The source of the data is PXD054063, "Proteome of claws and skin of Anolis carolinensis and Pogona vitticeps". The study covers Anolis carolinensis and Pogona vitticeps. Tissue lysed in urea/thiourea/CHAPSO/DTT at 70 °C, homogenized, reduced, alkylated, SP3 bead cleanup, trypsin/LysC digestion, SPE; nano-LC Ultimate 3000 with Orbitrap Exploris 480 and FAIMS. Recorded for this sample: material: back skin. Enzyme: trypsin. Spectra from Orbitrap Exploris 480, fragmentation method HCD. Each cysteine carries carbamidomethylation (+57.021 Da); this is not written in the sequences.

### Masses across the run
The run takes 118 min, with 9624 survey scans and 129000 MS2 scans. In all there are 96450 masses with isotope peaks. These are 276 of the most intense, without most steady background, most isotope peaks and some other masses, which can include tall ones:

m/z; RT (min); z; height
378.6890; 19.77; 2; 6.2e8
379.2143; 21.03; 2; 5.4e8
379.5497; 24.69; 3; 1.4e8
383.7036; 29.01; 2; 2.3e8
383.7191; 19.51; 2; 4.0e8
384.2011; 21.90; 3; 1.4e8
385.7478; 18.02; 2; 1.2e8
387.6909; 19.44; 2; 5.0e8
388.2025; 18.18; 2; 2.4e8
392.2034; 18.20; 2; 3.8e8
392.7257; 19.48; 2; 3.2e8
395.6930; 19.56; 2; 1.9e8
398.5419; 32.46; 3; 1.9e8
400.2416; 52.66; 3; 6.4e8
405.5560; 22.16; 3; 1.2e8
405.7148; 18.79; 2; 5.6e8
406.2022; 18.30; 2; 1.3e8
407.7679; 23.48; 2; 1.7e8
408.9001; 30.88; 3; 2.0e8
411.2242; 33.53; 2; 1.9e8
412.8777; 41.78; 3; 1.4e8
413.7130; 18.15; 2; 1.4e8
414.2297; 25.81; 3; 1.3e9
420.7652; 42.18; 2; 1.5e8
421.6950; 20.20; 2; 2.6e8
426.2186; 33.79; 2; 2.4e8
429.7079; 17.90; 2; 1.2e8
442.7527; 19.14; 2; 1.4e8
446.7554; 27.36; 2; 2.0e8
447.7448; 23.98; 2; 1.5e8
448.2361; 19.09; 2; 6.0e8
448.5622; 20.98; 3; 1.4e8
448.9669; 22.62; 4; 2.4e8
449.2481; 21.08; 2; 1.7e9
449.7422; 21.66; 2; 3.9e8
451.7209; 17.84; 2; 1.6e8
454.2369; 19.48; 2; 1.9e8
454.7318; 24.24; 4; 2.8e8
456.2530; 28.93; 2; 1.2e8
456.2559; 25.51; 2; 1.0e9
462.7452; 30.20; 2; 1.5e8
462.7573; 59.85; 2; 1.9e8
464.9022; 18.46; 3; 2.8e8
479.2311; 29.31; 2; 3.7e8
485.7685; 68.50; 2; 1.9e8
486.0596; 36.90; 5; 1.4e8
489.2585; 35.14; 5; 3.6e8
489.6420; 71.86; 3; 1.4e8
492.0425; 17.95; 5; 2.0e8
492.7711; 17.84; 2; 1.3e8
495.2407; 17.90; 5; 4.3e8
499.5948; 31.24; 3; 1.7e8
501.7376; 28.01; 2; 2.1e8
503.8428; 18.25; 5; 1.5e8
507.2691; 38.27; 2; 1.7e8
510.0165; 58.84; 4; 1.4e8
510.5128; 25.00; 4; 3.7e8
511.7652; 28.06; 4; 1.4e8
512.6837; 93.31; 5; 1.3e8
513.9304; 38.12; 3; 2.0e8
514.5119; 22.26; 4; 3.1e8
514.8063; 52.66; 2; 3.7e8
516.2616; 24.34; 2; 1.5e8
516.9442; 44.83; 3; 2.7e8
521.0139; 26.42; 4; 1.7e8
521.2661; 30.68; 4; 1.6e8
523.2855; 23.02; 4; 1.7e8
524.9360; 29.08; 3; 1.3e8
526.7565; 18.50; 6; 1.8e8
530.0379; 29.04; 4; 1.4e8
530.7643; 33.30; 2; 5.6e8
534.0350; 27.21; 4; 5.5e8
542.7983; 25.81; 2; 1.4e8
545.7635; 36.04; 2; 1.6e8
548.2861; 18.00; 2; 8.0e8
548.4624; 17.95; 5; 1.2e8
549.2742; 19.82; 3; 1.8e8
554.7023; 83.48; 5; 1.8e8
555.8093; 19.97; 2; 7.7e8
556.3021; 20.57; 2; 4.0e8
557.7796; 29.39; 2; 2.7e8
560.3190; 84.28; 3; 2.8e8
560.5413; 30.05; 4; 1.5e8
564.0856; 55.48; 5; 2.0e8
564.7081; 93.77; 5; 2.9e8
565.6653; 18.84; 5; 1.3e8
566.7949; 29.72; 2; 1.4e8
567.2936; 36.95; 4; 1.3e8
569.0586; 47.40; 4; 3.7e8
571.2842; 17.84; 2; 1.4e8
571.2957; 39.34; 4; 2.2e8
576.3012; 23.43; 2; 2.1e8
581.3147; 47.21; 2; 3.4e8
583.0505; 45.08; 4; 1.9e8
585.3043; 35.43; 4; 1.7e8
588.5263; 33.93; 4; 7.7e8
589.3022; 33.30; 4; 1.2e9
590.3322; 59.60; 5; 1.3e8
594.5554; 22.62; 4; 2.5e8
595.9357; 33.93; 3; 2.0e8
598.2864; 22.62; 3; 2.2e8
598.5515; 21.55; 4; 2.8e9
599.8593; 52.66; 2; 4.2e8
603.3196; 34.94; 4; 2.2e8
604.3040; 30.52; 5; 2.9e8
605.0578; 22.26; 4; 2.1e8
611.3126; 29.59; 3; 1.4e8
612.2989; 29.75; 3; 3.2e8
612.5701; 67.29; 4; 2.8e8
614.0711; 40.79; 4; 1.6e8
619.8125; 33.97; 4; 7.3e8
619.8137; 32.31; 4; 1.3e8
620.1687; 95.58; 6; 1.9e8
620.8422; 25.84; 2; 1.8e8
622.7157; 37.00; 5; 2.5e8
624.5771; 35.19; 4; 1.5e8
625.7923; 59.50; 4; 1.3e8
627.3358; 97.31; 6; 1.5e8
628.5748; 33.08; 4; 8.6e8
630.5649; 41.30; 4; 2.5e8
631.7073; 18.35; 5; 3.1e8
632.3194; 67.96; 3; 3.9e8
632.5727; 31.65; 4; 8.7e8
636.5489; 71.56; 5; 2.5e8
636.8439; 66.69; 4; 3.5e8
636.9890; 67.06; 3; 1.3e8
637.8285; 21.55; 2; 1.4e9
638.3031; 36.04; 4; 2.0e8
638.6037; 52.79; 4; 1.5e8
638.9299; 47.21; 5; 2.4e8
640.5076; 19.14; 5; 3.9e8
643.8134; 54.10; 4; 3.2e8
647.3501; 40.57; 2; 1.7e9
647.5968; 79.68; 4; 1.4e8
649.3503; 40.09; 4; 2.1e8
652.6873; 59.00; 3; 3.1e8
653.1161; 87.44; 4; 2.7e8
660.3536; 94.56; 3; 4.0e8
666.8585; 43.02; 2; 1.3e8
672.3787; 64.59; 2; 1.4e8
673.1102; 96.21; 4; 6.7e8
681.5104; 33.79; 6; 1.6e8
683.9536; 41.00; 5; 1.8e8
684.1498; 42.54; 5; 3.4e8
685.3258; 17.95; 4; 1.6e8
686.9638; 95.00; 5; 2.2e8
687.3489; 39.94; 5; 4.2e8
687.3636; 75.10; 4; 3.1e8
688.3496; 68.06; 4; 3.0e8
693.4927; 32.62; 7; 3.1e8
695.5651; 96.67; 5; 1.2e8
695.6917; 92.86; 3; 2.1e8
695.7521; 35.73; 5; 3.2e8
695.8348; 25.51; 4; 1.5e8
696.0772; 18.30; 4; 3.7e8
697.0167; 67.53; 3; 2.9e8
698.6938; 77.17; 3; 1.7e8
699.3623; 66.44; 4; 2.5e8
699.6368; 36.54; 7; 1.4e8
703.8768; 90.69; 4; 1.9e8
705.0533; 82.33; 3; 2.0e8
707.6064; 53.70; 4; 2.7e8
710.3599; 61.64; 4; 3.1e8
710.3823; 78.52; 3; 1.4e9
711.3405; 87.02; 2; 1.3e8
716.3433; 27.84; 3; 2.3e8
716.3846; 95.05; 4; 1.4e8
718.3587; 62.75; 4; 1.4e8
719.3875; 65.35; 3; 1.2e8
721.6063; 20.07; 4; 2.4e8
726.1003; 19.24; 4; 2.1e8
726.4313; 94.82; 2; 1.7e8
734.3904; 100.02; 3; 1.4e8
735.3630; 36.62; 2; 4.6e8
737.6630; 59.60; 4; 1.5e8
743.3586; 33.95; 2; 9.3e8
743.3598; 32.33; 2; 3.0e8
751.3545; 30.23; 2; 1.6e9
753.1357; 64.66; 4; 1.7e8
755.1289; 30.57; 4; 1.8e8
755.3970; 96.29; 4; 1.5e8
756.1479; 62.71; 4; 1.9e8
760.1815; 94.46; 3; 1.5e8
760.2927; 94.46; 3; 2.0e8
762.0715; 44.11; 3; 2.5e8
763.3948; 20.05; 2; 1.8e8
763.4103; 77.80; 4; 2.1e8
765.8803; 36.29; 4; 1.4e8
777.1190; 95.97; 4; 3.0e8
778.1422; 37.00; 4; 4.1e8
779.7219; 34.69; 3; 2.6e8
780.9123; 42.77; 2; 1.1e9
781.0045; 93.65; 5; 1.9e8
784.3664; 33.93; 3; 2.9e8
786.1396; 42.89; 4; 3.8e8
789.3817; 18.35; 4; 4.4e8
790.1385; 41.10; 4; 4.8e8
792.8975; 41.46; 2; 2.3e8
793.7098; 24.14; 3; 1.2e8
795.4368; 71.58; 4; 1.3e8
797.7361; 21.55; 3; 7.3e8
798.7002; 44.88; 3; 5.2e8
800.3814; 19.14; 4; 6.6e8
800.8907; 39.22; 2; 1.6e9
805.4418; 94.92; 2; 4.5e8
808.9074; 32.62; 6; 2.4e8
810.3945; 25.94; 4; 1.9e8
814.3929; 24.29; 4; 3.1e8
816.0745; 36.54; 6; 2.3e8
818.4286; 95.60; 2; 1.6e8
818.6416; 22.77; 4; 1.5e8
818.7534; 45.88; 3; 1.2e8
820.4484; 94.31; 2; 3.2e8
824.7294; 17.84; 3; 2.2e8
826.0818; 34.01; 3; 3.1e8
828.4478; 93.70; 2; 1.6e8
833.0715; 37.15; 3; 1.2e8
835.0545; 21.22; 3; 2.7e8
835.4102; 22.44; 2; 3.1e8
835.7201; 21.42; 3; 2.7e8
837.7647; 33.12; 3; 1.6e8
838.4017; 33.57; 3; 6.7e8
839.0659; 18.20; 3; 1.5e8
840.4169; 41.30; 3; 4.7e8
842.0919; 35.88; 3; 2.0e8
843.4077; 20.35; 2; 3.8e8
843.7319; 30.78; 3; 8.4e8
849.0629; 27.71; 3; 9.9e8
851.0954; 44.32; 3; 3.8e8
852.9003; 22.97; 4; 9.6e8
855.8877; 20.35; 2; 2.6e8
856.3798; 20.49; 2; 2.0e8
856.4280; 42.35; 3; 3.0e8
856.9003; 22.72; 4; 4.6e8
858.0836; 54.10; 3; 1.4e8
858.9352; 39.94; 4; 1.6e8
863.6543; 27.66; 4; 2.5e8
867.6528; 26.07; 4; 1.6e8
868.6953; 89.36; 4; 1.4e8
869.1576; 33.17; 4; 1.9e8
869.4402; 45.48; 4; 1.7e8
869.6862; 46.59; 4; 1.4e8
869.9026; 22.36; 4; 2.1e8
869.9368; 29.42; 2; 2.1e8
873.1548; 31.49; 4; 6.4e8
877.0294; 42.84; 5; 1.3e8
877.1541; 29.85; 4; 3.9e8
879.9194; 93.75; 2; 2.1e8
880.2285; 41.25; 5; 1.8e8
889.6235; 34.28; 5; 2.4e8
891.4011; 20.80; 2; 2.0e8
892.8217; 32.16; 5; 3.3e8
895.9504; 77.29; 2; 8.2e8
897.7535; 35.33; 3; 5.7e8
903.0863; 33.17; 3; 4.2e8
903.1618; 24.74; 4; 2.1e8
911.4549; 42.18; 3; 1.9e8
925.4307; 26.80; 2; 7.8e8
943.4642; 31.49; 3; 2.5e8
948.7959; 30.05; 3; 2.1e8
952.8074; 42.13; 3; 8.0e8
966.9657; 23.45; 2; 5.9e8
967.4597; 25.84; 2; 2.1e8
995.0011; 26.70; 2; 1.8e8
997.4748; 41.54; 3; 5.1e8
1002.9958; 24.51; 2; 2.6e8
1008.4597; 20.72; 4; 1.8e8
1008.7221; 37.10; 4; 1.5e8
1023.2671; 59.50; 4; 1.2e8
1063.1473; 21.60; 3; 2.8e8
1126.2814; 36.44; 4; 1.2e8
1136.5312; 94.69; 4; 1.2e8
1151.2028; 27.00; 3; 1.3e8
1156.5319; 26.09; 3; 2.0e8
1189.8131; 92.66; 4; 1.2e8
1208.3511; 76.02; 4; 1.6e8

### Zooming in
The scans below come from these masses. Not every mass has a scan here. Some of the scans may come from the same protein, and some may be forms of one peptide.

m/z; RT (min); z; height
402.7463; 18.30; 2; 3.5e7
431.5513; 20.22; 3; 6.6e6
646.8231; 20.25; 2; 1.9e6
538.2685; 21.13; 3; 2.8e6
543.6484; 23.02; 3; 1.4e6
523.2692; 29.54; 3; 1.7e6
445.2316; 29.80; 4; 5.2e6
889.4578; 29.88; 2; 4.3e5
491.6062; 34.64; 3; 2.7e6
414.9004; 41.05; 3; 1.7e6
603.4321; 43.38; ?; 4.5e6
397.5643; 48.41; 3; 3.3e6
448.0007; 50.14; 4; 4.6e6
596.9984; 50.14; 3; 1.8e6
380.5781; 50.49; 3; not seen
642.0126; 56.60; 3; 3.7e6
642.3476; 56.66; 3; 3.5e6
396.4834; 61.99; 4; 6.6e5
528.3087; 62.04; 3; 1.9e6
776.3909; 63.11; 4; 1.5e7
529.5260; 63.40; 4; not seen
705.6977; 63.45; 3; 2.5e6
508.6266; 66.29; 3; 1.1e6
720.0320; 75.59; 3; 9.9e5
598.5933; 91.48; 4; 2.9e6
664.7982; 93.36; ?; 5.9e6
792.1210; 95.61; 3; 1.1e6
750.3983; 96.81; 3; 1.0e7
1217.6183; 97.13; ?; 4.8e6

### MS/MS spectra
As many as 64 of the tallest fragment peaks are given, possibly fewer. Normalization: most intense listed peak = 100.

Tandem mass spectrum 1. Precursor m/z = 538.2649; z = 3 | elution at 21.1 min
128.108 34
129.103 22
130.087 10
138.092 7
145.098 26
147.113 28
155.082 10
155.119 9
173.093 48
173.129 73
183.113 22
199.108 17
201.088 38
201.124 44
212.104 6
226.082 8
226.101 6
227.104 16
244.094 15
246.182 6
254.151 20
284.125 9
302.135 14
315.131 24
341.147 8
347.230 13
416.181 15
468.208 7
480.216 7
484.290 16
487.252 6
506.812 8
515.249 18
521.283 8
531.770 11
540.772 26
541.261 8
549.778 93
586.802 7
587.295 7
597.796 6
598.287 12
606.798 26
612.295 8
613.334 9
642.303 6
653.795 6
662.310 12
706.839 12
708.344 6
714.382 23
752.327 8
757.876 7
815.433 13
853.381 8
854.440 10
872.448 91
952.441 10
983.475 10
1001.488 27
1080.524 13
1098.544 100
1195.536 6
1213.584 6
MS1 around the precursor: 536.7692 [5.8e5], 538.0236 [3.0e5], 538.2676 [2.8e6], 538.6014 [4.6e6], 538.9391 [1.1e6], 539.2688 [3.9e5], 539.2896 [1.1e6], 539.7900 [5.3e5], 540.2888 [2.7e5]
Likeliest peptide: VTAENPEGTTEHTVK
Certainty: 0.99
Alternatives: none in contention
Ions assigned:
129.10 y1-H2O
130.09 y1-NH3
145.10 TA-CO internal
147.11 y1
155.08 TA-H2O internal
173.09 TA internal
173.13 a2
183.11 b2-H2O
199.11 PE-CO internal
201.09 AE internal
201.12 b2
212.10 NP internal
226.08 EN-H2O internal
227.10 PE internal
244.09 EN internal
246.18 y2
254.15 b3-H2O
284.13 PEG internal
302.14 TAE internal
315.13 AEN internal
341.15 ENP internal
347.23 y3
416.18 TAEN internal
484.29 y4
487.25 a5
515.25 b5
540.77 y10-H2O^2
541.26 y10-NH3^2
549.78 y10^2
597.80 y11-H2O^2
598.29 y11-NH3^2
606.80 y11^2
612.30 b6
613.33 y5
662.31 y12-H2O^2
706.84 y13^2
714.38 y6
815.43 y7
854.44 y8-H2O
872.45 y8
983.48 y9-H2O
1001.49 y9
1080.52 y10-H2O
1098.54 y10

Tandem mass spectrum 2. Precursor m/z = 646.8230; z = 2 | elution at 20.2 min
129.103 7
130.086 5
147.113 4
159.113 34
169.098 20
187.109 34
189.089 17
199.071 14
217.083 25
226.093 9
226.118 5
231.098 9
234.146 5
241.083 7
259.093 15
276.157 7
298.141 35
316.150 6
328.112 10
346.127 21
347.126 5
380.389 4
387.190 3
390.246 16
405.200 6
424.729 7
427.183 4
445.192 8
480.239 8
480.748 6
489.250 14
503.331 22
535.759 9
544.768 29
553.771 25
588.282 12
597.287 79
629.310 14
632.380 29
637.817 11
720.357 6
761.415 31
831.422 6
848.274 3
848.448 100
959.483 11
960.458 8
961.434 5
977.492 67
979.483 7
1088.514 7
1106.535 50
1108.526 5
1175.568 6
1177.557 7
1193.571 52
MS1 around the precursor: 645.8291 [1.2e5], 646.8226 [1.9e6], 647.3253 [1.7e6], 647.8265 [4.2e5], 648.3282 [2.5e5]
Likeliest peptide: VSEESEELRSK
Certainty: 0.99
Alternatives: none in contention
Ions assigned:
129.10 y1-H2O
130.09 y1-NH3
147.11 y1
159.11 a2
169.10 b2-H2O
187.11 b2
189.09 SE-CO internal
199.07 SE-H2O internal
217.08 SE internal
231.10 EE-CO internal
234.15 y2
241.08 EE-H2O internal
259.09 EE internal
298.14 b3-H2O
316.15 b3
328.11 SEE-H2O internal
346.13 SEE internal
390.25 y3
424.73 y7^2
427.18 b4-H2O
445.19 b4
480.24 y8-H2O^2
489.25 y8^2
503.33 y4
544.77 y9-H2O^2
553.77 y9^2
588.28 y10-H2O^2
597.29 y10^2
632.38 y5
637.82 parent-H2O^2
761.42 y6
831.42 y7-NH3
848.45 y7
959.48 y8-H2O
960.46 y8-NH3
977.49 y8
1088.51 y9-H2O
1106.54 y9
1175.57 y10-H2O
1193.57 y10

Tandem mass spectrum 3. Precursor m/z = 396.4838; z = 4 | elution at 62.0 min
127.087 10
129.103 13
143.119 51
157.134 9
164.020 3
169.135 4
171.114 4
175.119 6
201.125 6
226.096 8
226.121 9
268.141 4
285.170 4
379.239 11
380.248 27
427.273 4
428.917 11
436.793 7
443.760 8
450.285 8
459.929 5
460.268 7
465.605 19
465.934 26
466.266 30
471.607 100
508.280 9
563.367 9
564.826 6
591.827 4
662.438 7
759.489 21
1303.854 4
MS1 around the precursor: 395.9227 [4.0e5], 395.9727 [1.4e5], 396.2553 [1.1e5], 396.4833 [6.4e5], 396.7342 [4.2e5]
Likeliest peptide: GLQRIEELERLAR
Certainty: 0.99
Alternatives: none in contention
Ions assigned:
143.12 a2
171.11 b2
175.12 y1
285.17 QR internal
379.24 y6^2
428.92 y10^3
443.76 y7^2
471.61 y11^3
508.28 y8^2
564.83 y9^2

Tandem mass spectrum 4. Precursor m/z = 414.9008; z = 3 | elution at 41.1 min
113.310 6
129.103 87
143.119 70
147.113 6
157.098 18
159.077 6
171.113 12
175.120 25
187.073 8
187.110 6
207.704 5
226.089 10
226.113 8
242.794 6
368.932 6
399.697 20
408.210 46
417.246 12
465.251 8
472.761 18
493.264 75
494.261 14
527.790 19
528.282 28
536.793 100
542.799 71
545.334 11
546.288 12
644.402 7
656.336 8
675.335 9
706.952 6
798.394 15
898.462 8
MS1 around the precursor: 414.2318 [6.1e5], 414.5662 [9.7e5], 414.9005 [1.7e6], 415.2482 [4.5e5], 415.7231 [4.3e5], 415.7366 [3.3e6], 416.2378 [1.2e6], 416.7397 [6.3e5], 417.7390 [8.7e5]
Likeliest peptide: GLQRIEELER
Certainty: 0.95
Alternatives: none in contention
Ions assigned:
143.12 a2
171.11 b2
175.12 y1
417.25 y3
472.76 y7^2
527.79 y8-H2O^2
528.28 y4-H2O
536.79 y8^2
546.29 y4
675.34 y5

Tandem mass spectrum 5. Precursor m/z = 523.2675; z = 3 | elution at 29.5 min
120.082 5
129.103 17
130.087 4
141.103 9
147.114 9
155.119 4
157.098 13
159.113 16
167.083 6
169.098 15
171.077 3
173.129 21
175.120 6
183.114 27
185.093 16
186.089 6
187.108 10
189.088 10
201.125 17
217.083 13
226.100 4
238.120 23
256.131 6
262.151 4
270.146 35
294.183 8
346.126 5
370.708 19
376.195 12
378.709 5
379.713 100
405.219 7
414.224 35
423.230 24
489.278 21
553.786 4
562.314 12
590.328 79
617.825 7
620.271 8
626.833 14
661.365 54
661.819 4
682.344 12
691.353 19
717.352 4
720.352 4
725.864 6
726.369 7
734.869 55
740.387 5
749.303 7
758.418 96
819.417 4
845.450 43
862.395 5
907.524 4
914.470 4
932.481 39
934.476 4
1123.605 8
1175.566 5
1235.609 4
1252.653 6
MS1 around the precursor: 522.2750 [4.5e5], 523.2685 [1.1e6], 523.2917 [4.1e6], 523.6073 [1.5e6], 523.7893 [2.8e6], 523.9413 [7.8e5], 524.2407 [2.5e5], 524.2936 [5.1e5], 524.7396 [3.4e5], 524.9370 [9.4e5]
Compared with scan 2, this peptide measures about 275.15 Da heavier. Shared peaks include that scan's b2 and y1. Shifted by that mass, divided by the ion's charge: that scan's y5 to 907.52 (y7 here), y7 to 1123.61 (y9 here), y7^2 to 562.31 (y9^2 here), y8 to 1252.65 (y10 here), y8^2 to 626.83 (y10^2 here).
Likeliest peptide: VSEESEELRSKFK
Certainty: 0.90
Alternatives: none in contention
Ions assigned:
120.08 immonium F
129.10 y1-H2O
130.09 y1-NH3
147.11 y1
159.11 a2
169.10 b2-H2O
187.11 b2
294.18 y2
346.13 SEE internal
562.31 y9^2
617.83 y10-H2O^2
626.83 y10^2
682.34 y11-H2O^2
691.35 y11^2
725.86 y12-H2O^2
726.37 y12-H2O^2+i
734.87 y12^2
907.52 y7
1123.61 y9
1235.61 y10-NH3
1252.65 y10
Likely also present: LSSPATLNSR, charge 2, m/z 523.29; its peaks: y1 175.12, b2 201.13, y2 262.15, y3 376.20, y4 489.28, y5 590.33, y6 661.37, y7 758.42, y8 845.45, y9 932.48

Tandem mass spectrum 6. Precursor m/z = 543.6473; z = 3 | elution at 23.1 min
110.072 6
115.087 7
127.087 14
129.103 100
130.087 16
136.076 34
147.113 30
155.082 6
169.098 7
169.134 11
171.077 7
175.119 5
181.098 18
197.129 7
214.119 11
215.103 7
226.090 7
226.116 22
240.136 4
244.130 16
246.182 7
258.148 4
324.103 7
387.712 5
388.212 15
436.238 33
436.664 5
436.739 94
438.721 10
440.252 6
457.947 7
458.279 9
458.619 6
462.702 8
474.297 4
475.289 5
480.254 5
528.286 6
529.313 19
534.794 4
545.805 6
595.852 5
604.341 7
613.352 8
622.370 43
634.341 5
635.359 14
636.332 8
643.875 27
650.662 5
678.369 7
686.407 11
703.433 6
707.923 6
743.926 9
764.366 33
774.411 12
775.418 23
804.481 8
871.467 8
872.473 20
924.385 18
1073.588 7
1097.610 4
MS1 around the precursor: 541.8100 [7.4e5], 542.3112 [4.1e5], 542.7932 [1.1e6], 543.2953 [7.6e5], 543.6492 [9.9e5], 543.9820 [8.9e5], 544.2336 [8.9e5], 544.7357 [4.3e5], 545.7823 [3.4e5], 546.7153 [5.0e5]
Likeliest peptide: VDKPVDK[Carbamyl]TTKEVVK
Certainty: 0.80
Alternatives: VDK[Carbamyl]PVDKTTKEVVK, probability 0.05
Ions assigned (best match):
129.10 y1-H2O
130.09 y1-NH3
147.11 y1
215.10 b2
246.18 y2
440.25 b4
474.30 y4
545.81 y9^2
634.34 b11-NH3^2
635.36 y11-NH3^2
636.33 b6-H2O
643.88 y11^2
686.41 y6-NH3
703.43 y6
707.92 y12^2
804.48 y7
1073.59 y9-NH3

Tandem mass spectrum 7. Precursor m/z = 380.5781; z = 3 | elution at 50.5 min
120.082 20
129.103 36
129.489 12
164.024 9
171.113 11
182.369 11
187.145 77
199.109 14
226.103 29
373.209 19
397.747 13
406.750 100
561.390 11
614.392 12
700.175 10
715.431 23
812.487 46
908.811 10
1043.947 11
Likeliest peptide: ITIPTIKPEK
Certainty: 0.80
Alternatives: none in contention
Ions assigned:
129.10 y1-H2O
171.11 PT-CO internal
187.15 a2
199.11 PT internal
373.21 y3
397.75 y7-H2O^2
406.75 y7^2
614.39 y5
715.43 y6
812.49 y7

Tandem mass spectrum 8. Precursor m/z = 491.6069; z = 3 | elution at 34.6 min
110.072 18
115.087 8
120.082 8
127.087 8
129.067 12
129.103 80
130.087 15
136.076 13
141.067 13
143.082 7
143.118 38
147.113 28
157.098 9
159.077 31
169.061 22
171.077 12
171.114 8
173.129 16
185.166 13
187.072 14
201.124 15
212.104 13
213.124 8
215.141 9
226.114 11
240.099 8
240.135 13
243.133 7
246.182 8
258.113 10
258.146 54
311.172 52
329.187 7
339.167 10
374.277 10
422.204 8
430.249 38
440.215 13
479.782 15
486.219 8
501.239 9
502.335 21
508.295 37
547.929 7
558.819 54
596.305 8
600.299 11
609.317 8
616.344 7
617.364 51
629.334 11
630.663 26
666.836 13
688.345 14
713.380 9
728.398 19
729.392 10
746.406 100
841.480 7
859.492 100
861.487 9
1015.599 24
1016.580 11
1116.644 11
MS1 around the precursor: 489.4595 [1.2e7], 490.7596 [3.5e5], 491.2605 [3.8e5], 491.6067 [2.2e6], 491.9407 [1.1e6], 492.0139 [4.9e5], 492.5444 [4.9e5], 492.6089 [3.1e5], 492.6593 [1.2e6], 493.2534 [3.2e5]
Likeliest peptide: EGAVTGVIEDQKVK
Certainty: 0.99
Alternatives: none in contention
Ions assigned:
129.07 GA internal
129.10 y1-H2O
130.09 y1-NH3
143.12 AV-CO internal
147.11 y1
157.10 GV internal
159.08 a2
169.06 b2-H2O
171.11 AV internal
173.13 VT-CO internal
187.07 b2
201.12 VT internal
215.14 IE-CO internal
240.10 b3-H2O
240.14 VTG-H2O internal
243.13 IE internal
246.18 y2
258.11 b3
258.15 VTG internal
339.17 b4-H2O
374.28 y3
430.25 y7^2
440.22 b5-H2O
479.78 y8^2
486.22 IEDQ internal
502.34 y4
508.30 y9^2
558.82 y10^2
596.31 b7-H2O
617.36 y5
728.40 y6-H2O
746.41 y6
841.48 y7-H2O
859.49 y7

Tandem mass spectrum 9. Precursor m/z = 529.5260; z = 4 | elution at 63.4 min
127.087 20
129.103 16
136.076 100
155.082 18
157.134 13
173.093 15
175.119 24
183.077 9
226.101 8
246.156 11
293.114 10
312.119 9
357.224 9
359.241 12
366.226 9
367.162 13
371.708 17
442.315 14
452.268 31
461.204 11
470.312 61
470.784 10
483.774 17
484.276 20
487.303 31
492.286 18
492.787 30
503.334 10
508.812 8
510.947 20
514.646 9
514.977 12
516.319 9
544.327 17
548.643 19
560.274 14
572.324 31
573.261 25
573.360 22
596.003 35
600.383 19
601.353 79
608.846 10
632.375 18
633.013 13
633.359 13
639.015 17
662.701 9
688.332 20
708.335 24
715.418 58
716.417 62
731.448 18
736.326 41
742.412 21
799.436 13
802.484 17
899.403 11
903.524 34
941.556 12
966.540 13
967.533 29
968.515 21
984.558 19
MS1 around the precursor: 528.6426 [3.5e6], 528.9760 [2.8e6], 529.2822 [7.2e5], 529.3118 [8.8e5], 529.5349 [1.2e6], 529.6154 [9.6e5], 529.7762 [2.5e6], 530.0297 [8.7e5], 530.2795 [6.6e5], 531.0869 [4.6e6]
Likeliest peptide: RTEEGYYEAITAVELKSR
Certainty: 0.99
Alternatives: none in contention
Ions assigned:
136.08 immonium Y
175.12 y1
357.22 y6-H2O^2
366.23 y6^2
452.27 y8^2
503.33 y4
508.81 y9^2
544.33 y10^2
573.26 b5
608.85 y11^2
632.38 y5
708.34 a6
731.45 y6
736.33 b6
802.48 y7
899.40 b7
903.52 y8

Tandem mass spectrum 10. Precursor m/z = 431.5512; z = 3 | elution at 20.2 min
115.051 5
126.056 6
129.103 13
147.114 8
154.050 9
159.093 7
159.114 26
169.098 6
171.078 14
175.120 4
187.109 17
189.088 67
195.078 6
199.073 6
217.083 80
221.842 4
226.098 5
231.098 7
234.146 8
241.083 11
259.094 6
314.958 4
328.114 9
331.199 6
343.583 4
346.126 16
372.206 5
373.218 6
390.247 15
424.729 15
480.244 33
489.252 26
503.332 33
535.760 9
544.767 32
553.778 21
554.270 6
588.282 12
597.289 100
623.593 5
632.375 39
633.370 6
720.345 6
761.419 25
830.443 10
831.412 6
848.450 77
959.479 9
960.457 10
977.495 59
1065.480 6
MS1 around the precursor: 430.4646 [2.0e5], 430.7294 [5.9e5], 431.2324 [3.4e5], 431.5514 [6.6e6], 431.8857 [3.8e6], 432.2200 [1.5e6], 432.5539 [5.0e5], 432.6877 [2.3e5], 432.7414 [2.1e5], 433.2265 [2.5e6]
Same neutral mass as scan 2, at another charge and at about the same time. Recurring here: that scan's y5, y6, y7, y7^2, y8, y8^2, y9^2 and y10^2.
Likeliest peptide: VSEESEELRSK
Certainty: 0.99
Alternatives: none in contention
Ions assigned:
129.10 y1-H2O
147.11 y1
159.11 a2
169.10 b2-H2O
187.11 b2
189.09 SE-CO internal
199.07 SE-H2O internal
217.08 SE internal
231.10 EE-CO internal
234.15 y2
241.08 EE-H2O internal
259.09 EE internal
328.11 SEE-H2O internal
346.13 SEE internal
372.21 y6-H2O^2
373.22 y3-NH3
390.25 y3
424.73 y7^2
480.24 y8-H2O^2
489.25 y8^2
503.33 y4
544.77 y9-H2O^2
553.78 y9^2
588.28 y10-H2O^2
597.29 y10^2
632.38 y5
761.42 y6
830.44 y7-H2O
848.45 y7
959.48 y8-H2O
977.50 y8

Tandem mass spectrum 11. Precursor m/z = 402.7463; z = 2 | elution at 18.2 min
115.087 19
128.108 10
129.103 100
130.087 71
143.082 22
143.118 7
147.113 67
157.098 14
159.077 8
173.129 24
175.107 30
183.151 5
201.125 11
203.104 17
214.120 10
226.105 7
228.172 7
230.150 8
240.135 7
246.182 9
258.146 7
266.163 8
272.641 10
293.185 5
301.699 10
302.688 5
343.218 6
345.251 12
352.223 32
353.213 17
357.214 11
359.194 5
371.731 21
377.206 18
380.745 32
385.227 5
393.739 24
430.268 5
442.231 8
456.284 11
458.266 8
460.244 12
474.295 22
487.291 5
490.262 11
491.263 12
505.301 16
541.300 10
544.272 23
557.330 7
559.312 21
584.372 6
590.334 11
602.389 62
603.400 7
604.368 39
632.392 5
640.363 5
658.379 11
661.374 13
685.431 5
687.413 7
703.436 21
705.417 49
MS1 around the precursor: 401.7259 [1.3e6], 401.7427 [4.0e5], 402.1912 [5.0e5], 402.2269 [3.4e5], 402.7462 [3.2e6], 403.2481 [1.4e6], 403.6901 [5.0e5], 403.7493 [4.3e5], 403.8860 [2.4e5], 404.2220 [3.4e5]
Likeliest peptide: TTKEVVK
Certainty: 0.95
Alternatives: none in contention
Ions assigned:
129.10 y1-H2O
130.09 y1-NH3
147.11 y1
175.11 a2
203.10 b2
228.17 y2-H2O
230.15 TK internal
240.14 KE-H2O internal
246.18 y2
258.15 KE internal
293.19 y5-NH3^2
301.70 y5^2
343.22 y6-H2O^2
345.25 y3
352.22 y6^2
357.21 KEV internal
359.19 TKE internal
393.74 parent-H2O^2
442.23 b4-H2O
456.28 y4-H2O
458.27 TKEV internal
460.24 b4
474.30 y4
541.30 b5-H2O
559.31 b5
602.39 y5
640.36 b6-H2O
658.38 b6
685.43 y6-H2O
703.44 y6

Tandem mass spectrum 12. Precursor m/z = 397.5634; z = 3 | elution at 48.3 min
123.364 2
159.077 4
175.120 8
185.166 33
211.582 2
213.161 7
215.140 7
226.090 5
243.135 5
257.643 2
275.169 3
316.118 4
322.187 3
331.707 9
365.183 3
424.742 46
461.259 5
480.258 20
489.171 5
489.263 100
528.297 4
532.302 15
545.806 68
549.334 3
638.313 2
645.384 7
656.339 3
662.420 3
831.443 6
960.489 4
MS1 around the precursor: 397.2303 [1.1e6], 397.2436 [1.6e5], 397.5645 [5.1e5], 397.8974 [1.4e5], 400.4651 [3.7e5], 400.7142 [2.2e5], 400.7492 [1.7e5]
Likeliest peptide: VLEGEIARFR with an M+1 precursor
Certainty: 0.99
Alternatives: none in contention
Ions assigned:
175.12 y1
185.17 a2
213.16 b2
215.14 LE-CO internal
243.14 LE internal
275.17 y4^2
316.12 EGE internal
322.19 y2
331.71 y5^2
424.74 y7^2
461.26 y3-NH3
480.26 y8-H2O^2
489.26 y8^2
532.30 y4-NH3
545.81 y9^2
549.33 y4
645.38 y5-NH3
662.42 y5
831.44 y7-NH3
960.49 y8-NH3

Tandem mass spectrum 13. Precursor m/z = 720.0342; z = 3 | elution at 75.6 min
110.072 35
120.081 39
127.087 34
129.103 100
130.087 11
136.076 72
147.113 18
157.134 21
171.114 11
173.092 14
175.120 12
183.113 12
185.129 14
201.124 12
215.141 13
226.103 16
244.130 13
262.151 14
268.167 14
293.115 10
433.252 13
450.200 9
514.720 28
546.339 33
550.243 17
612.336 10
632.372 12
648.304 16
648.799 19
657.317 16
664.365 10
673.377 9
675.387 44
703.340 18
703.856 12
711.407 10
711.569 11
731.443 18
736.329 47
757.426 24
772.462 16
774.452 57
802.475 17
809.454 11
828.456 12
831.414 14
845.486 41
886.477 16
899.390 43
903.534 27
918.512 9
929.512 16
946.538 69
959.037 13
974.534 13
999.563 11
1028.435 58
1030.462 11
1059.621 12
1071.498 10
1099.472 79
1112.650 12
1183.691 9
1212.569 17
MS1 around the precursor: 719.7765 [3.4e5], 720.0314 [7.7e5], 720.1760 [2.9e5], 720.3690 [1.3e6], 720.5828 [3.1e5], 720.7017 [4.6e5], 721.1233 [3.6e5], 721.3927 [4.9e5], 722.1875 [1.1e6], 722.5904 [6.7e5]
Compared with scan 9, this peptide measures about 43.01 Da heavier. Shared peaks include that scan's b6, b7 and y1. Moved by the same mass: that scan's y4 to 546.34, y5 to 675.39, y6 to 774.45, y7 to 845.49, y8 to 946.54.
Likeliest peptide: RTEEGYYEAITAVELK[Carbamyl]SR
Certainty: 0.90
Alternatives: none in contention
Ions assigned:
136.08 immonium Y
157.13 AI-CO internal
171.11 AV internal
173.09 TA internal
175.12 y1
185.13 AI internal
215.14 IT internal
262.15 y2
293.12 YE internal
433.25 y3
450.20 b7^2
514.72 b8^2
546.34 y4
550.24 b9^2
648.30 b11-H2O^2
648.80 b11-NH3^2
675.39 y5
736.33 b6
757.43 y6-NH3
774.45 y6
828.46 y7-NH3
845.49 y7
899.39 b7
929.51 y8-NH3
946.54 y8
1028.44 b8
1059.62 y9
1099.47 b9
1112.65 y10-H2O
1212.57 b10

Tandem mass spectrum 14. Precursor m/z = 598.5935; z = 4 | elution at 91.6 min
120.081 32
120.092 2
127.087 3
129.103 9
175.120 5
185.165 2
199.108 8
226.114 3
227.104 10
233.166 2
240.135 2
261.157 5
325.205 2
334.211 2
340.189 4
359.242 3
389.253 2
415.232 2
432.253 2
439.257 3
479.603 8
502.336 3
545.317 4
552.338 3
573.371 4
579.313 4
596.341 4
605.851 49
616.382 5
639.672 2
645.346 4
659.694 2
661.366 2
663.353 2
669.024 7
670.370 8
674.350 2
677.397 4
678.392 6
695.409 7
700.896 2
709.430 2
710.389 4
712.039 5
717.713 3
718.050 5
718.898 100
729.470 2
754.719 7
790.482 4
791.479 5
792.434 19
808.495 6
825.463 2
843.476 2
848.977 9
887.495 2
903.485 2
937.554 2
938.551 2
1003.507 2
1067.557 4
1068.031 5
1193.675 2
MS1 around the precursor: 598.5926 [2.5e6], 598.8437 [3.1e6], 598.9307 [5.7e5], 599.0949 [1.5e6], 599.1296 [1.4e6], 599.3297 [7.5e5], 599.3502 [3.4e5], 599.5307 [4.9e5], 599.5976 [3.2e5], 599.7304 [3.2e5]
Likeliest peptide: QKPEIVLFPEPARVLEGEIAR
Certainty: 0.90
Alternatives: none in contention
Ions assigned:
120.08 immonium F
175.12 y1
199.11 PE-CO internal
227.10 PE internal
240.14 b2-NH3
340.19 PEI internal
359.24 y3
439.26 PEIV internal
479.60 y13^3
552.34 PEIVL internal
579.31 b5-NH3
596.34 b5
605.85 y11^2
661.37 y12-H2O^2
670.37 y12^2
674.35 y6
677.40 b6-H2O
678.39 b6-NH3
695.41 b6
710.39 y13-NH3^2
718.90 y13^2
790.48 b7-H2O
792.43 y14^2
808.50 b7
848.98 y15^2
937.55 b8-H2O
1193.68 y11-NH3

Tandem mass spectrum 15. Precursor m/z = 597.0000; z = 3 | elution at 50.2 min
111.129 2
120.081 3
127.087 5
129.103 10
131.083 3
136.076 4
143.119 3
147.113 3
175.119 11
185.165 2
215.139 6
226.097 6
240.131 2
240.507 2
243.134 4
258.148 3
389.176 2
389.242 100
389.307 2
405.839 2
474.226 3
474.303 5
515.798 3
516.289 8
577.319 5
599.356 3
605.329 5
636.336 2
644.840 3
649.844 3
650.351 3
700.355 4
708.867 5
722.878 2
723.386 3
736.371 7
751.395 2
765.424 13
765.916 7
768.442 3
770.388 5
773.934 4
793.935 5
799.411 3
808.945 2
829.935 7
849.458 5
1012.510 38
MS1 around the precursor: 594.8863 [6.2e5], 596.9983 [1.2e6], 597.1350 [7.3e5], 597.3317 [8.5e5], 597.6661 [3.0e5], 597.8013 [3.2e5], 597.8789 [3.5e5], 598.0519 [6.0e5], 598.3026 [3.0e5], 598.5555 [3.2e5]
Likeliest peptide: IEIQQREDFRSVLR
Certainty: 0.90
Alternatives: none in contention
Ions assigned:
120.08 immonium F
175.12 y1
215.14 a2
243.13 b2
389.24 y6^2
474.30 y4
516.29 y12^3
644.84 y10-NH3^2
708.87 y11-NH3^2
751.40 b12^2
765.42 y12-NH3^2
768.44 b6
773.93 y12^2
799.41 b13-NH3^2
829.94 y13-NH3^2
1012.51 b8

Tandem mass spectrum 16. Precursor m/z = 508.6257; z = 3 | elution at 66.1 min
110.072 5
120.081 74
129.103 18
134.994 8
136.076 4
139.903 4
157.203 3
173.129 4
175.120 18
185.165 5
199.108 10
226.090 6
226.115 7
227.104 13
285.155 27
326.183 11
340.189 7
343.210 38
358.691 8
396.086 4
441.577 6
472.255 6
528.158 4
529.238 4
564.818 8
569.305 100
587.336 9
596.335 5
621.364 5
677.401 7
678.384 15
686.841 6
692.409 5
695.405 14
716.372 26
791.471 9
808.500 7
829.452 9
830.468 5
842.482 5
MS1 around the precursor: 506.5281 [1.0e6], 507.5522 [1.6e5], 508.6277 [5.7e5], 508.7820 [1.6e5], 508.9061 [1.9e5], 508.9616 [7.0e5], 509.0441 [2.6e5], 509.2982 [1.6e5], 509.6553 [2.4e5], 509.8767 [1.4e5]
Compared with scan 14, this peptide measures about 867.49 Da lighter. The peaks in common include that scan's b5, b6, b7 and y1. Moved by the same mass, divided by the ion's charge: that scan's y13^2 to 285.16 (y5^2 here), y14^2 to 358.69 (y6^2 here).
Likeliest peptide: QKPEIVLFPEPAR
Certainty: 0.99
Alternatives: none in contention
Ions assigned:
120.08 immonium F
175.12 y1
199.11 PE-CO internal
227.10 PE internal
285.16 y5^2
326.18 y3-NH3
340.19 PEI internal
343.21 y3
358.69 y6^2
472.26 y4
569.31 y5
596.34 b5
677.40 b6-H2O
678.38 b6-NH3
695.41 b6
716.37 y6
791.47 b7-NH3
808.50 b7
829.45 y7

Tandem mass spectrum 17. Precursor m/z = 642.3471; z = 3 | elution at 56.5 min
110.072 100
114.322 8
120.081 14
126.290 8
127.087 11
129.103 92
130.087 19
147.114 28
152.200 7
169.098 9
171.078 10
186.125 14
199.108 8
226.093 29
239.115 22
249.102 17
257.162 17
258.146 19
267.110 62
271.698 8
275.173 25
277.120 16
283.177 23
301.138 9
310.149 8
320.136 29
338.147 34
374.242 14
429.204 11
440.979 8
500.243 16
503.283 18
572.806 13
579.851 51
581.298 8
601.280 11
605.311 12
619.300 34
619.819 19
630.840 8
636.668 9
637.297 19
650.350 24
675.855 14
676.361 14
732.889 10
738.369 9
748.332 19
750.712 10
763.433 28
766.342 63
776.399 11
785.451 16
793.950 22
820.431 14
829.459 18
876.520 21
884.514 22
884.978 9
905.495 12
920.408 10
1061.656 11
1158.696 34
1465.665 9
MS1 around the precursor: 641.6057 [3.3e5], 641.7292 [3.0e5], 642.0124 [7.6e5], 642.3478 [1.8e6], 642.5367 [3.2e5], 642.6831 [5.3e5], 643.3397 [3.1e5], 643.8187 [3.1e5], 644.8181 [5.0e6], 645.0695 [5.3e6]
Likeliest peptide: HEAPTTEPGKLLFEVQK with an M+1 precursor
Certainty: 0.99
Alternatives: none in contention
Ions assigned:
110.07 immonium H
120.08 immonium F
129.10 y1-H2O
130.09 y1-NH3
147.11 y1
169.10 AP internal
186.13 GK internal
199.11 PT internal
239.12 a2
249.10 b2-H2O
257.16 y2-H2O
258.15 y2-NH3
267.11 b2
275.17 y2
277.12 FE internal
283.18 PGK internal
310.15 a3
320.14 b3-H2O
338.15 b3
374.24 y3
503.28 y4
579.85 y10^2
581.30 b11^2
637.30 b6
650.35 y5
748.33 b7-H2O
763.43 y6
766.34 b7
793.95 y14^2
829.46 y15^2
876.52 y7
884.98 y16-H2O^2
920.41 b9
1061.66 y9
1158.70 y10

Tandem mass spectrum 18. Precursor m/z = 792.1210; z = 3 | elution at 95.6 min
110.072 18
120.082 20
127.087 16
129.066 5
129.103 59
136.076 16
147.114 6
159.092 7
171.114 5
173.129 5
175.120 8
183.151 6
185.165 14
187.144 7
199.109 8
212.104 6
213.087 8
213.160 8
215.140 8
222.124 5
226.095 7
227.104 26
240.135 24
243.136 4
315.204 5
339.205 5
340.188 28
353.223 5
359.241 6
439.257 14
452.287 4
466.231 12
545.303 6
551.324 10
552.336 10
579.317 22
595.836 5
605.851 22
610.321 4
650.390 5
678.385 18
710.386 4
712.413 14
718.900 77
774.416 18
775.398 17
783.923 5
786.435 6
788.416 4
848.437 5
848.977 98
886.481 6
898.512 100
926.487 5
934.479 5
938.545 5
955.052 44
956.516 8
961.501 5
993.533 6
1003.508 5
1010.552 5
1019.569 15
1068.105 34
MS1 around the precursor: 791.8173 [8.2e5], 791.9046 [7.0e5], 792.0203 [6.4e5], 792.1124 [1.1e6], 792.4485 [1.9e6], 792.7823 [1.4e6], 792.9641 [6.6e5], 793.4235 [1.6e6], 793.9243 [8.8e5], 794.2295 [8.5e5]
Relative to scan 14, this peptide measures about 17.00 Da lighter. Shared peaks include that scan's y1, y3, y11^2, y13^2 and y15^2.
Likeliest peptide: [Gln->pyro-Glu]-QKPEIVLFPEPARVLEGEIAR
Certainty: 0.90
Alternatives: none in contention
Ions assigned:
120.08 immonium F
175.12 y1
185.17 IV-CO internal
199.11 PE-CO internal
213.16 IV internal
215.14 EI-CO internal
222.12 b2-H2O
227.10 PE internal
240.14 b2
243.14 EI internal
340.19 PEI internal
359.24 y3
439.26 PEIV internal
466.23 b4
545.30 y5
551.32 a5
579.32 b5
605.85 y11^2
650.39 a6
678.39 b6
710.39 y13-NH3^2
718.90 y13^2
783.92 y14-NH3^2
786.44 parent-NH3^3
848.98 y15^2
898.51 y16^2
938.55 b8
955.05 y17^2
1019.57 y18^2
1068.11 y19^2

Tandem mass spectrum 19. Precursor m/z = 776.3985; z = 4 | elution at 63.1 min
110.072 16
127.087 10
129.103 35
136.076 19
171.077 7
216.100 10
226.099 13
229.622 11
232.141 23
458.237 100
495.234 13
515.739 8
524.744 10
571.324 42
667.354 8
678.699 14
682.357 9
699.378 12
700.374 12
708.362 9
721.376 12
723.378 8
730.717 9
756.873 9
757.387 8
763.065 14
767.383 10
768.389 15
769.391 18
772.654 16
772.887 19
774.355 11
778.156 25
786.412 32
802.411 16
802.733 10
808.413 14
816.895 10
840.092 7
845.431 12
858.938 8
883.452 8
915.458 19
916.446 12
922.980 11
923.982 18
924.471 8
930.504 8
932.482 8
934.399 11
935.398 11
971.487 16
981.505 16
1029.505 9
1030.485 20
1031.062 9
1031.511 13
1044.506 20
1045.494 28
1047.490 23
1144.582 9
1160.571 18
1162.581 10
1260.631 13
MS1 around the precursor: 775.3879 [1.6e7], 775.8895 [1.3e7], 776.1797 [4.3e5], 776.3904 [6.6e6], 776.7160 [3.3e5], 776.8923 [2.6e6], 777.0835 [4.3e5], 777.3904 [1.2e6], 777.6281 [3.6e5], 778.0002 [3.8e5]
Likeliest peptide: YGTDHTSATLIVKDEKSLVEESQLPEGR
Certainty: 0.90
Alternatives: none in contention
Ions assigned:
110.07 immonium H
136.08 immonium Y
216.10 SQ internal
229.62 y4^2
232.14 y2
458.24 y4
571.32 y5
682.36 y6-NH3
699.38 y6
721.38 y26^4
768.39 y7-H2O
769.39 y7-NH3
786.41 y7
915.46 y8
923.98 b17^2
934.40 b9
935.40 b9+i
971.49 b18-H2O^2
1044.51 y9
1047.49 b10
1160.57 b11

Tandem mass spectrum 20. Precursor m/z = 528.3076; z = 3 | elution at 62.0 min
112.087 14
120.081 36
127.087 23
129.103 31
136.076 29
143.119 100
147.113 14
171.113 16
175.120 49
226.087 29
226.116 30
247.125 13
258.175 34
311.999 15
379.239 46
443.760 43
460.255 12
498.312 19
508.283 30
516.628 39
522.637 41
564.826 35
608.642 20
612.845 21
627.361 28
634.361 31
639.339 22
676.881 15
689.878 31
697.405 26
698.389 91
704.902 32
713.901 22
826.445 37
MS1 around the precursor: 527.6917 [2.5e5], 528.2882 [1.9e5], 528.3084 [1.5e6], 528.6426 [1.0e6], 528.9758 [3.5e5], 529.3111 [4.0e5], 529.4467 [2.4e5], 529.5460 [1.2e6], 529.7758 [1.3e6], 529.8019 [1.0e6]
Same neutral mass as scan 3, at another charge and at about the same time. The peaks in common include scan 3's b2, y1, y6^2, y7^2, y8^2 and y9^2.
Likeliest peptide: GLQRIEELERLAR
Certainty: 0.99
Alternatives: none in contention
Ions assigned:
112.09 immonium R-NH3
143.12 a2
171.11 b2
175.12 y1
258.18 y4^2
379.24 y6^2
443.76 y7^2
498.31 y4-NH3
508.28 y8^2
522.64 parent-NH3^3
564.83 y9^2
612.85 b10^2
627.36 y5-NH3
634.36 y10-NH3^2
697.41 b6
698.39 y11-NH3^2
704.90 b12^2
826.45 b7

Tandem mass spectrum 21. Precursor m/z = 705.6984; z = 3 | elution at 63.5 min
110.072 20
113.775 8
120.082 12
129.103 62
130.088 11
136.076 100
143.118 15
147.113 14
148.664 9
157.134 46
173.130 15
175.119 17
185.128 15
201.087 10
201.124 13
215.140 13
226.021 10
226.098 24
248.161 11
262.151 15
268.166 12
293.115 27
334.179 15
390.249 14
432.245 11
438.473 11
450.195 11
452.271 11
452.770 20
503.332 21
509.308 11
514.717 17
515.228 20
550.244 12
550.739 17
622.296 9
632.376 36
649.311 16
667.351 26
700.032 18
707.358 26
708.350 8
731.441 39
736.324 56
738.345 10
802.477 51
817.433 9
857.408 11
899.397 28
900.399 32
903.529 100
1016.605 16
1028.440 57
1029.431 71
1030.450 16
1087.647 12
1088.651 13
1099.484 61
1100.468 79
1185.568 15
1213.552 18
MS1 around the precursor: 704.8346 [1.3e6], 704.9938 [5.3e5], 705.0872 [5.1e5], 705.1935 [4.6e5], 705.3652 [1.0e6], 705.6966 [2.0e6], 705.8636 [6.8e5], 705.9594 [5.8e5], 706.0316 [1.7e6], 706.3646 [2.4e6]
The same neutral mass as scan 9, at another charge and at about the same time. Recurring here: scan 9's b7, y1, y4, y5, y6, y7, y8 and y8^2.
Likeliest peptide: RTEEGYYEAITAVELKSR
Certainty: 0.99
Alternatives: none in contention
Ions assigned:
136.08 immonium Y
157.13 AI-CO internal
175.12 y1
185.13 AI internal
201.09 EA internal
215.14 IT internal
262.15 y2
293.12 YE internal
390.25 y3
450.20 b7^2
452.27 y8^2
503.33 y4
514.72 b8^2
550.24 b9^2
632.38 y5
700.03 parent-NH3^3
731.44 y6
736.32 b6
802.48 y7
899.40 b7
900.40 b7+i
903.53 y8
1016.61 y9
1028.44 b8
1087.65 y10
1088.65 y10+i
1099.48 b9

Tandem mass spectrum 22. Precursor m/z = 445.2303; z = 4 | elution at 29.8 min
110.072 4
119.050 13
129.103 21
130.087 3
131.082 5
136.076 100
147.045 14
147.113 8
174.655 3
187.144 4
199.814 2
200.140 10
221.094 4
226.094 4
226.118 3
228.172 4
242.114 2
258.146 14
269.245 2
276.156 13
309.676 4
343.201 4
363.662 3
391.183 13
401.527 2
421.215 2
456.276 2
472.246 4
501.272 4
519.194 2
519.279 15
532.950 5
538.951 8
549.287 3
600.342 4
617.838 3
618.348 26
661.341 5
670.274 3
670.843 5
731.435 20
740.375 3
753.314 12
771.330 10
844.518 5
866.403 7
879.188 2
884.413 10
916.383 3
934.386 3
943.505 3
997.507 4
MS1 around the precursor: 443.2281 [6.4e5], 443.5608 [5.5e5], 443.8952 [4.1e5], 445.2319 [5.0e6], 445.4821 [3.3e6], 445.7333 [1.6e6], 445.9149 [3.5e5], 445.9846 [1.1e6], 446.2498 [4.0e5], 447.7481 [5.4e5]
Likeliest peptide: YGTDHTSATLIVKDEK
Certainty: 0.99
Alternatives: none in contention
Ions assigned:
110.07 immonium H
129.10 y1-H2O
130.09 y1-NH3
136.08 immonium Y
147.11 y1
221.09 b2
228.17 VK internal
258.15 y2-H2O
276.16 y2
309.68 y5^2
343.20 VKD internal
391.18 y3
501.27 y4-H2O
519.28 y4
538.95 y15^3
600.34 y5-H2O
618.35 y5
731.44 y6
844.52 y7
916.38 b9-H2O
934.39 b9

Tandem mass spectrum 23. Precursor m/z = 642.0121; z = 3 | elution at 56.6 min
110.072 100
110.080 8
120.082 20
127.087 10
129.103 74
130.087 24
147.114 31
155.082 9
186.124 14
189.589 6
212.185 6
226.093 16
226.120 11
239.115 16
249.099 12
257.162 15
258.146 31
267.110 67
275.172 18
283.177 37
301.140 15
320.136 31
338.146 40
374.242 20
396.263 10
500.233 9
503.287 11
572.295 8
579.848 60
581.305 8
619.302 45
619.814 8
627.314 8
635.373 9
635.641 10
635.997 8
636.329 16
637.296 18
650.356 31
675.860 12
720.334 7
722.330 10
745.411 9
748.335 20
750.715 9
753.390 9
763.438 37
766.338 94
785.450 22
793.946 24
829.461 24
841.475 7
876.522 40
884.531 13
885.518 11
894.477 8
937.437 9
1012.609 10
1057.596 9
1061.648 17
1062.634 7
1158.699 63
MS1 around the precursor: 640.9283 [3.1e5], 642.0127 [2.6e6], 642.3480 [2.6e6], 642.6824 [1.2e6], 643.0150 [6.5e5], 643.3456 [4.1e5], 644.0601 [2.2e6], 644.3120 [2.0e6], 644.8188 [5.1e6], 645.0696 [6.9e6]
Likeliest peptide: HEAPTTEPGKLLFEVQK
Certainty: 0.99
Alternatives: none in contention
Ions assigned:
110.07 immonium H
120.08 immonium F
127.09 PG-CO internal
129.10 y1-H2O
130.09 y1-NH3
147.11 y1
155.08 PG internal
186.12 GK internal
239.12 a2
249.10 b2-H2O
257.16 y2-H2O
258.15 y2-NH3
267.11 b2
275.17 y2
283.18 PGK internal
320.14 b3-H2O
338.15 b3
374.24 y3
396.26 PGKL internal
503.29 y4
572.30 b11-H2O^2
579.85 y10^2
581.31 b11^2
635.37 y11-H2O^2
636.33 parent-NH3^3
637.30 b6
650.36 y5
745.41 y13^2
748.34 b7-H2O
763.44 y6
766.34 b7
793.95 y14^2
829.46 y15^2
876.52 y7
1061.65 y9
1158.70 y10

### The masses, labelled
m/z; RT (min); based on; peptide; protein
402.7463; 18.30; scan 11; TTKEVVK; TTN
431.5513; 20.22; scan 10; VSEESEELRSK; TTN
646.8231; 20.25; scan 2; VSEESEELRSK; TTN
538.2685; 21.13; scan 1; VTAENPEGTTEHTVK; TTN
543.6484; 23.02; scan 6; VDKPVDK[Carbamyl]TTKEVVK (site uncertain); TTN
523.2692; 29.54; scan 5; VSEESEELRSKFK; TTN
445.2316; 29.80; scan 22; YGTDHTSATLIVKDEK; TTN
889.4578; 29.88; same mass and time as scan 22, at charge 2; YGTDHTSATLIVKDEK; TTN
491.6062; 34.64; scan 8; EGAVTGVIEDQKVK; TTN
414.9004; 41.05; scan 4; GLQRIEELER; TTN
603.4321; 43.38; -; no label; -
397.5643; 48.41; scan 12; VLEGEIARFR with an M+1 precursor; TTN
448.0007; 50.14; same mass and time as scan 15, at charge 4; IEIQQREDFRSVLR; TTN
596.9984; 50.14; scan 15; IEIQQREDFRSVLR; TTN
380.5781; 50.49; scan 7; ITIPTIKPEK (uncertain); TTN, if the peptide is right
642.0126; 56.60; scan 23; HEAPTTEPGKLLFEVQK; TTN
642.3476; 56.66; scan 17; HEAPTTEPGKLLFEVQK with an M+1 precursor; TTN
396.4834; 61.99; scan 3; GLQRIEELERLAR; TTN
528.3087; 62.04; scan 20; GLQRIEELERLAR; TTN
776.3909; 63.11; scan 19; YGTDHTSATLIVKDEKSLVEESQLPEGR; TTN
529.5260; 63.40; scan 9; RTEEGYYEAITAVELKSR; TTN
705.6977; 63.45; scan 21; RTEEGYYEAITAVELKSR; TTN
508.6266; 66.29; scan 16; QKPEIVLFPEPAR; TTN
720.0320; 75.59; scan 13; RTEEGYYEAITAVELK[Carbamyl]SR; TTN
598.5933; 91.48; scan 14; QKPEIVLFPEPARVLEGEIAR; TTN
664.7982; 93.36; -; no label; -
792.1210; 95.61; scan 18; [Gln->pyro-Glu]-QKPEIVLFPEPARVLEGEIAR; TTN
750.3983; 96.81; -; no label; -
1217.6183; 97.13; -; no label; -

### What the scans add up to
- Scans 1, 2, 3, 4, 5, 6, 8, 9, 10, 11, 12, 13, 14, 15, 16, 17, 18, 19, 20, 21, 22 and 23: 16 peptides of Titin (TTN, A0ABM5EUM0). These scans cover residues 1730-1757, 1759-1808, 1859-1887, 1894-1924, 1936-1948 and 1950-1967 of its 35318 residues. Scan 7 may belong here too.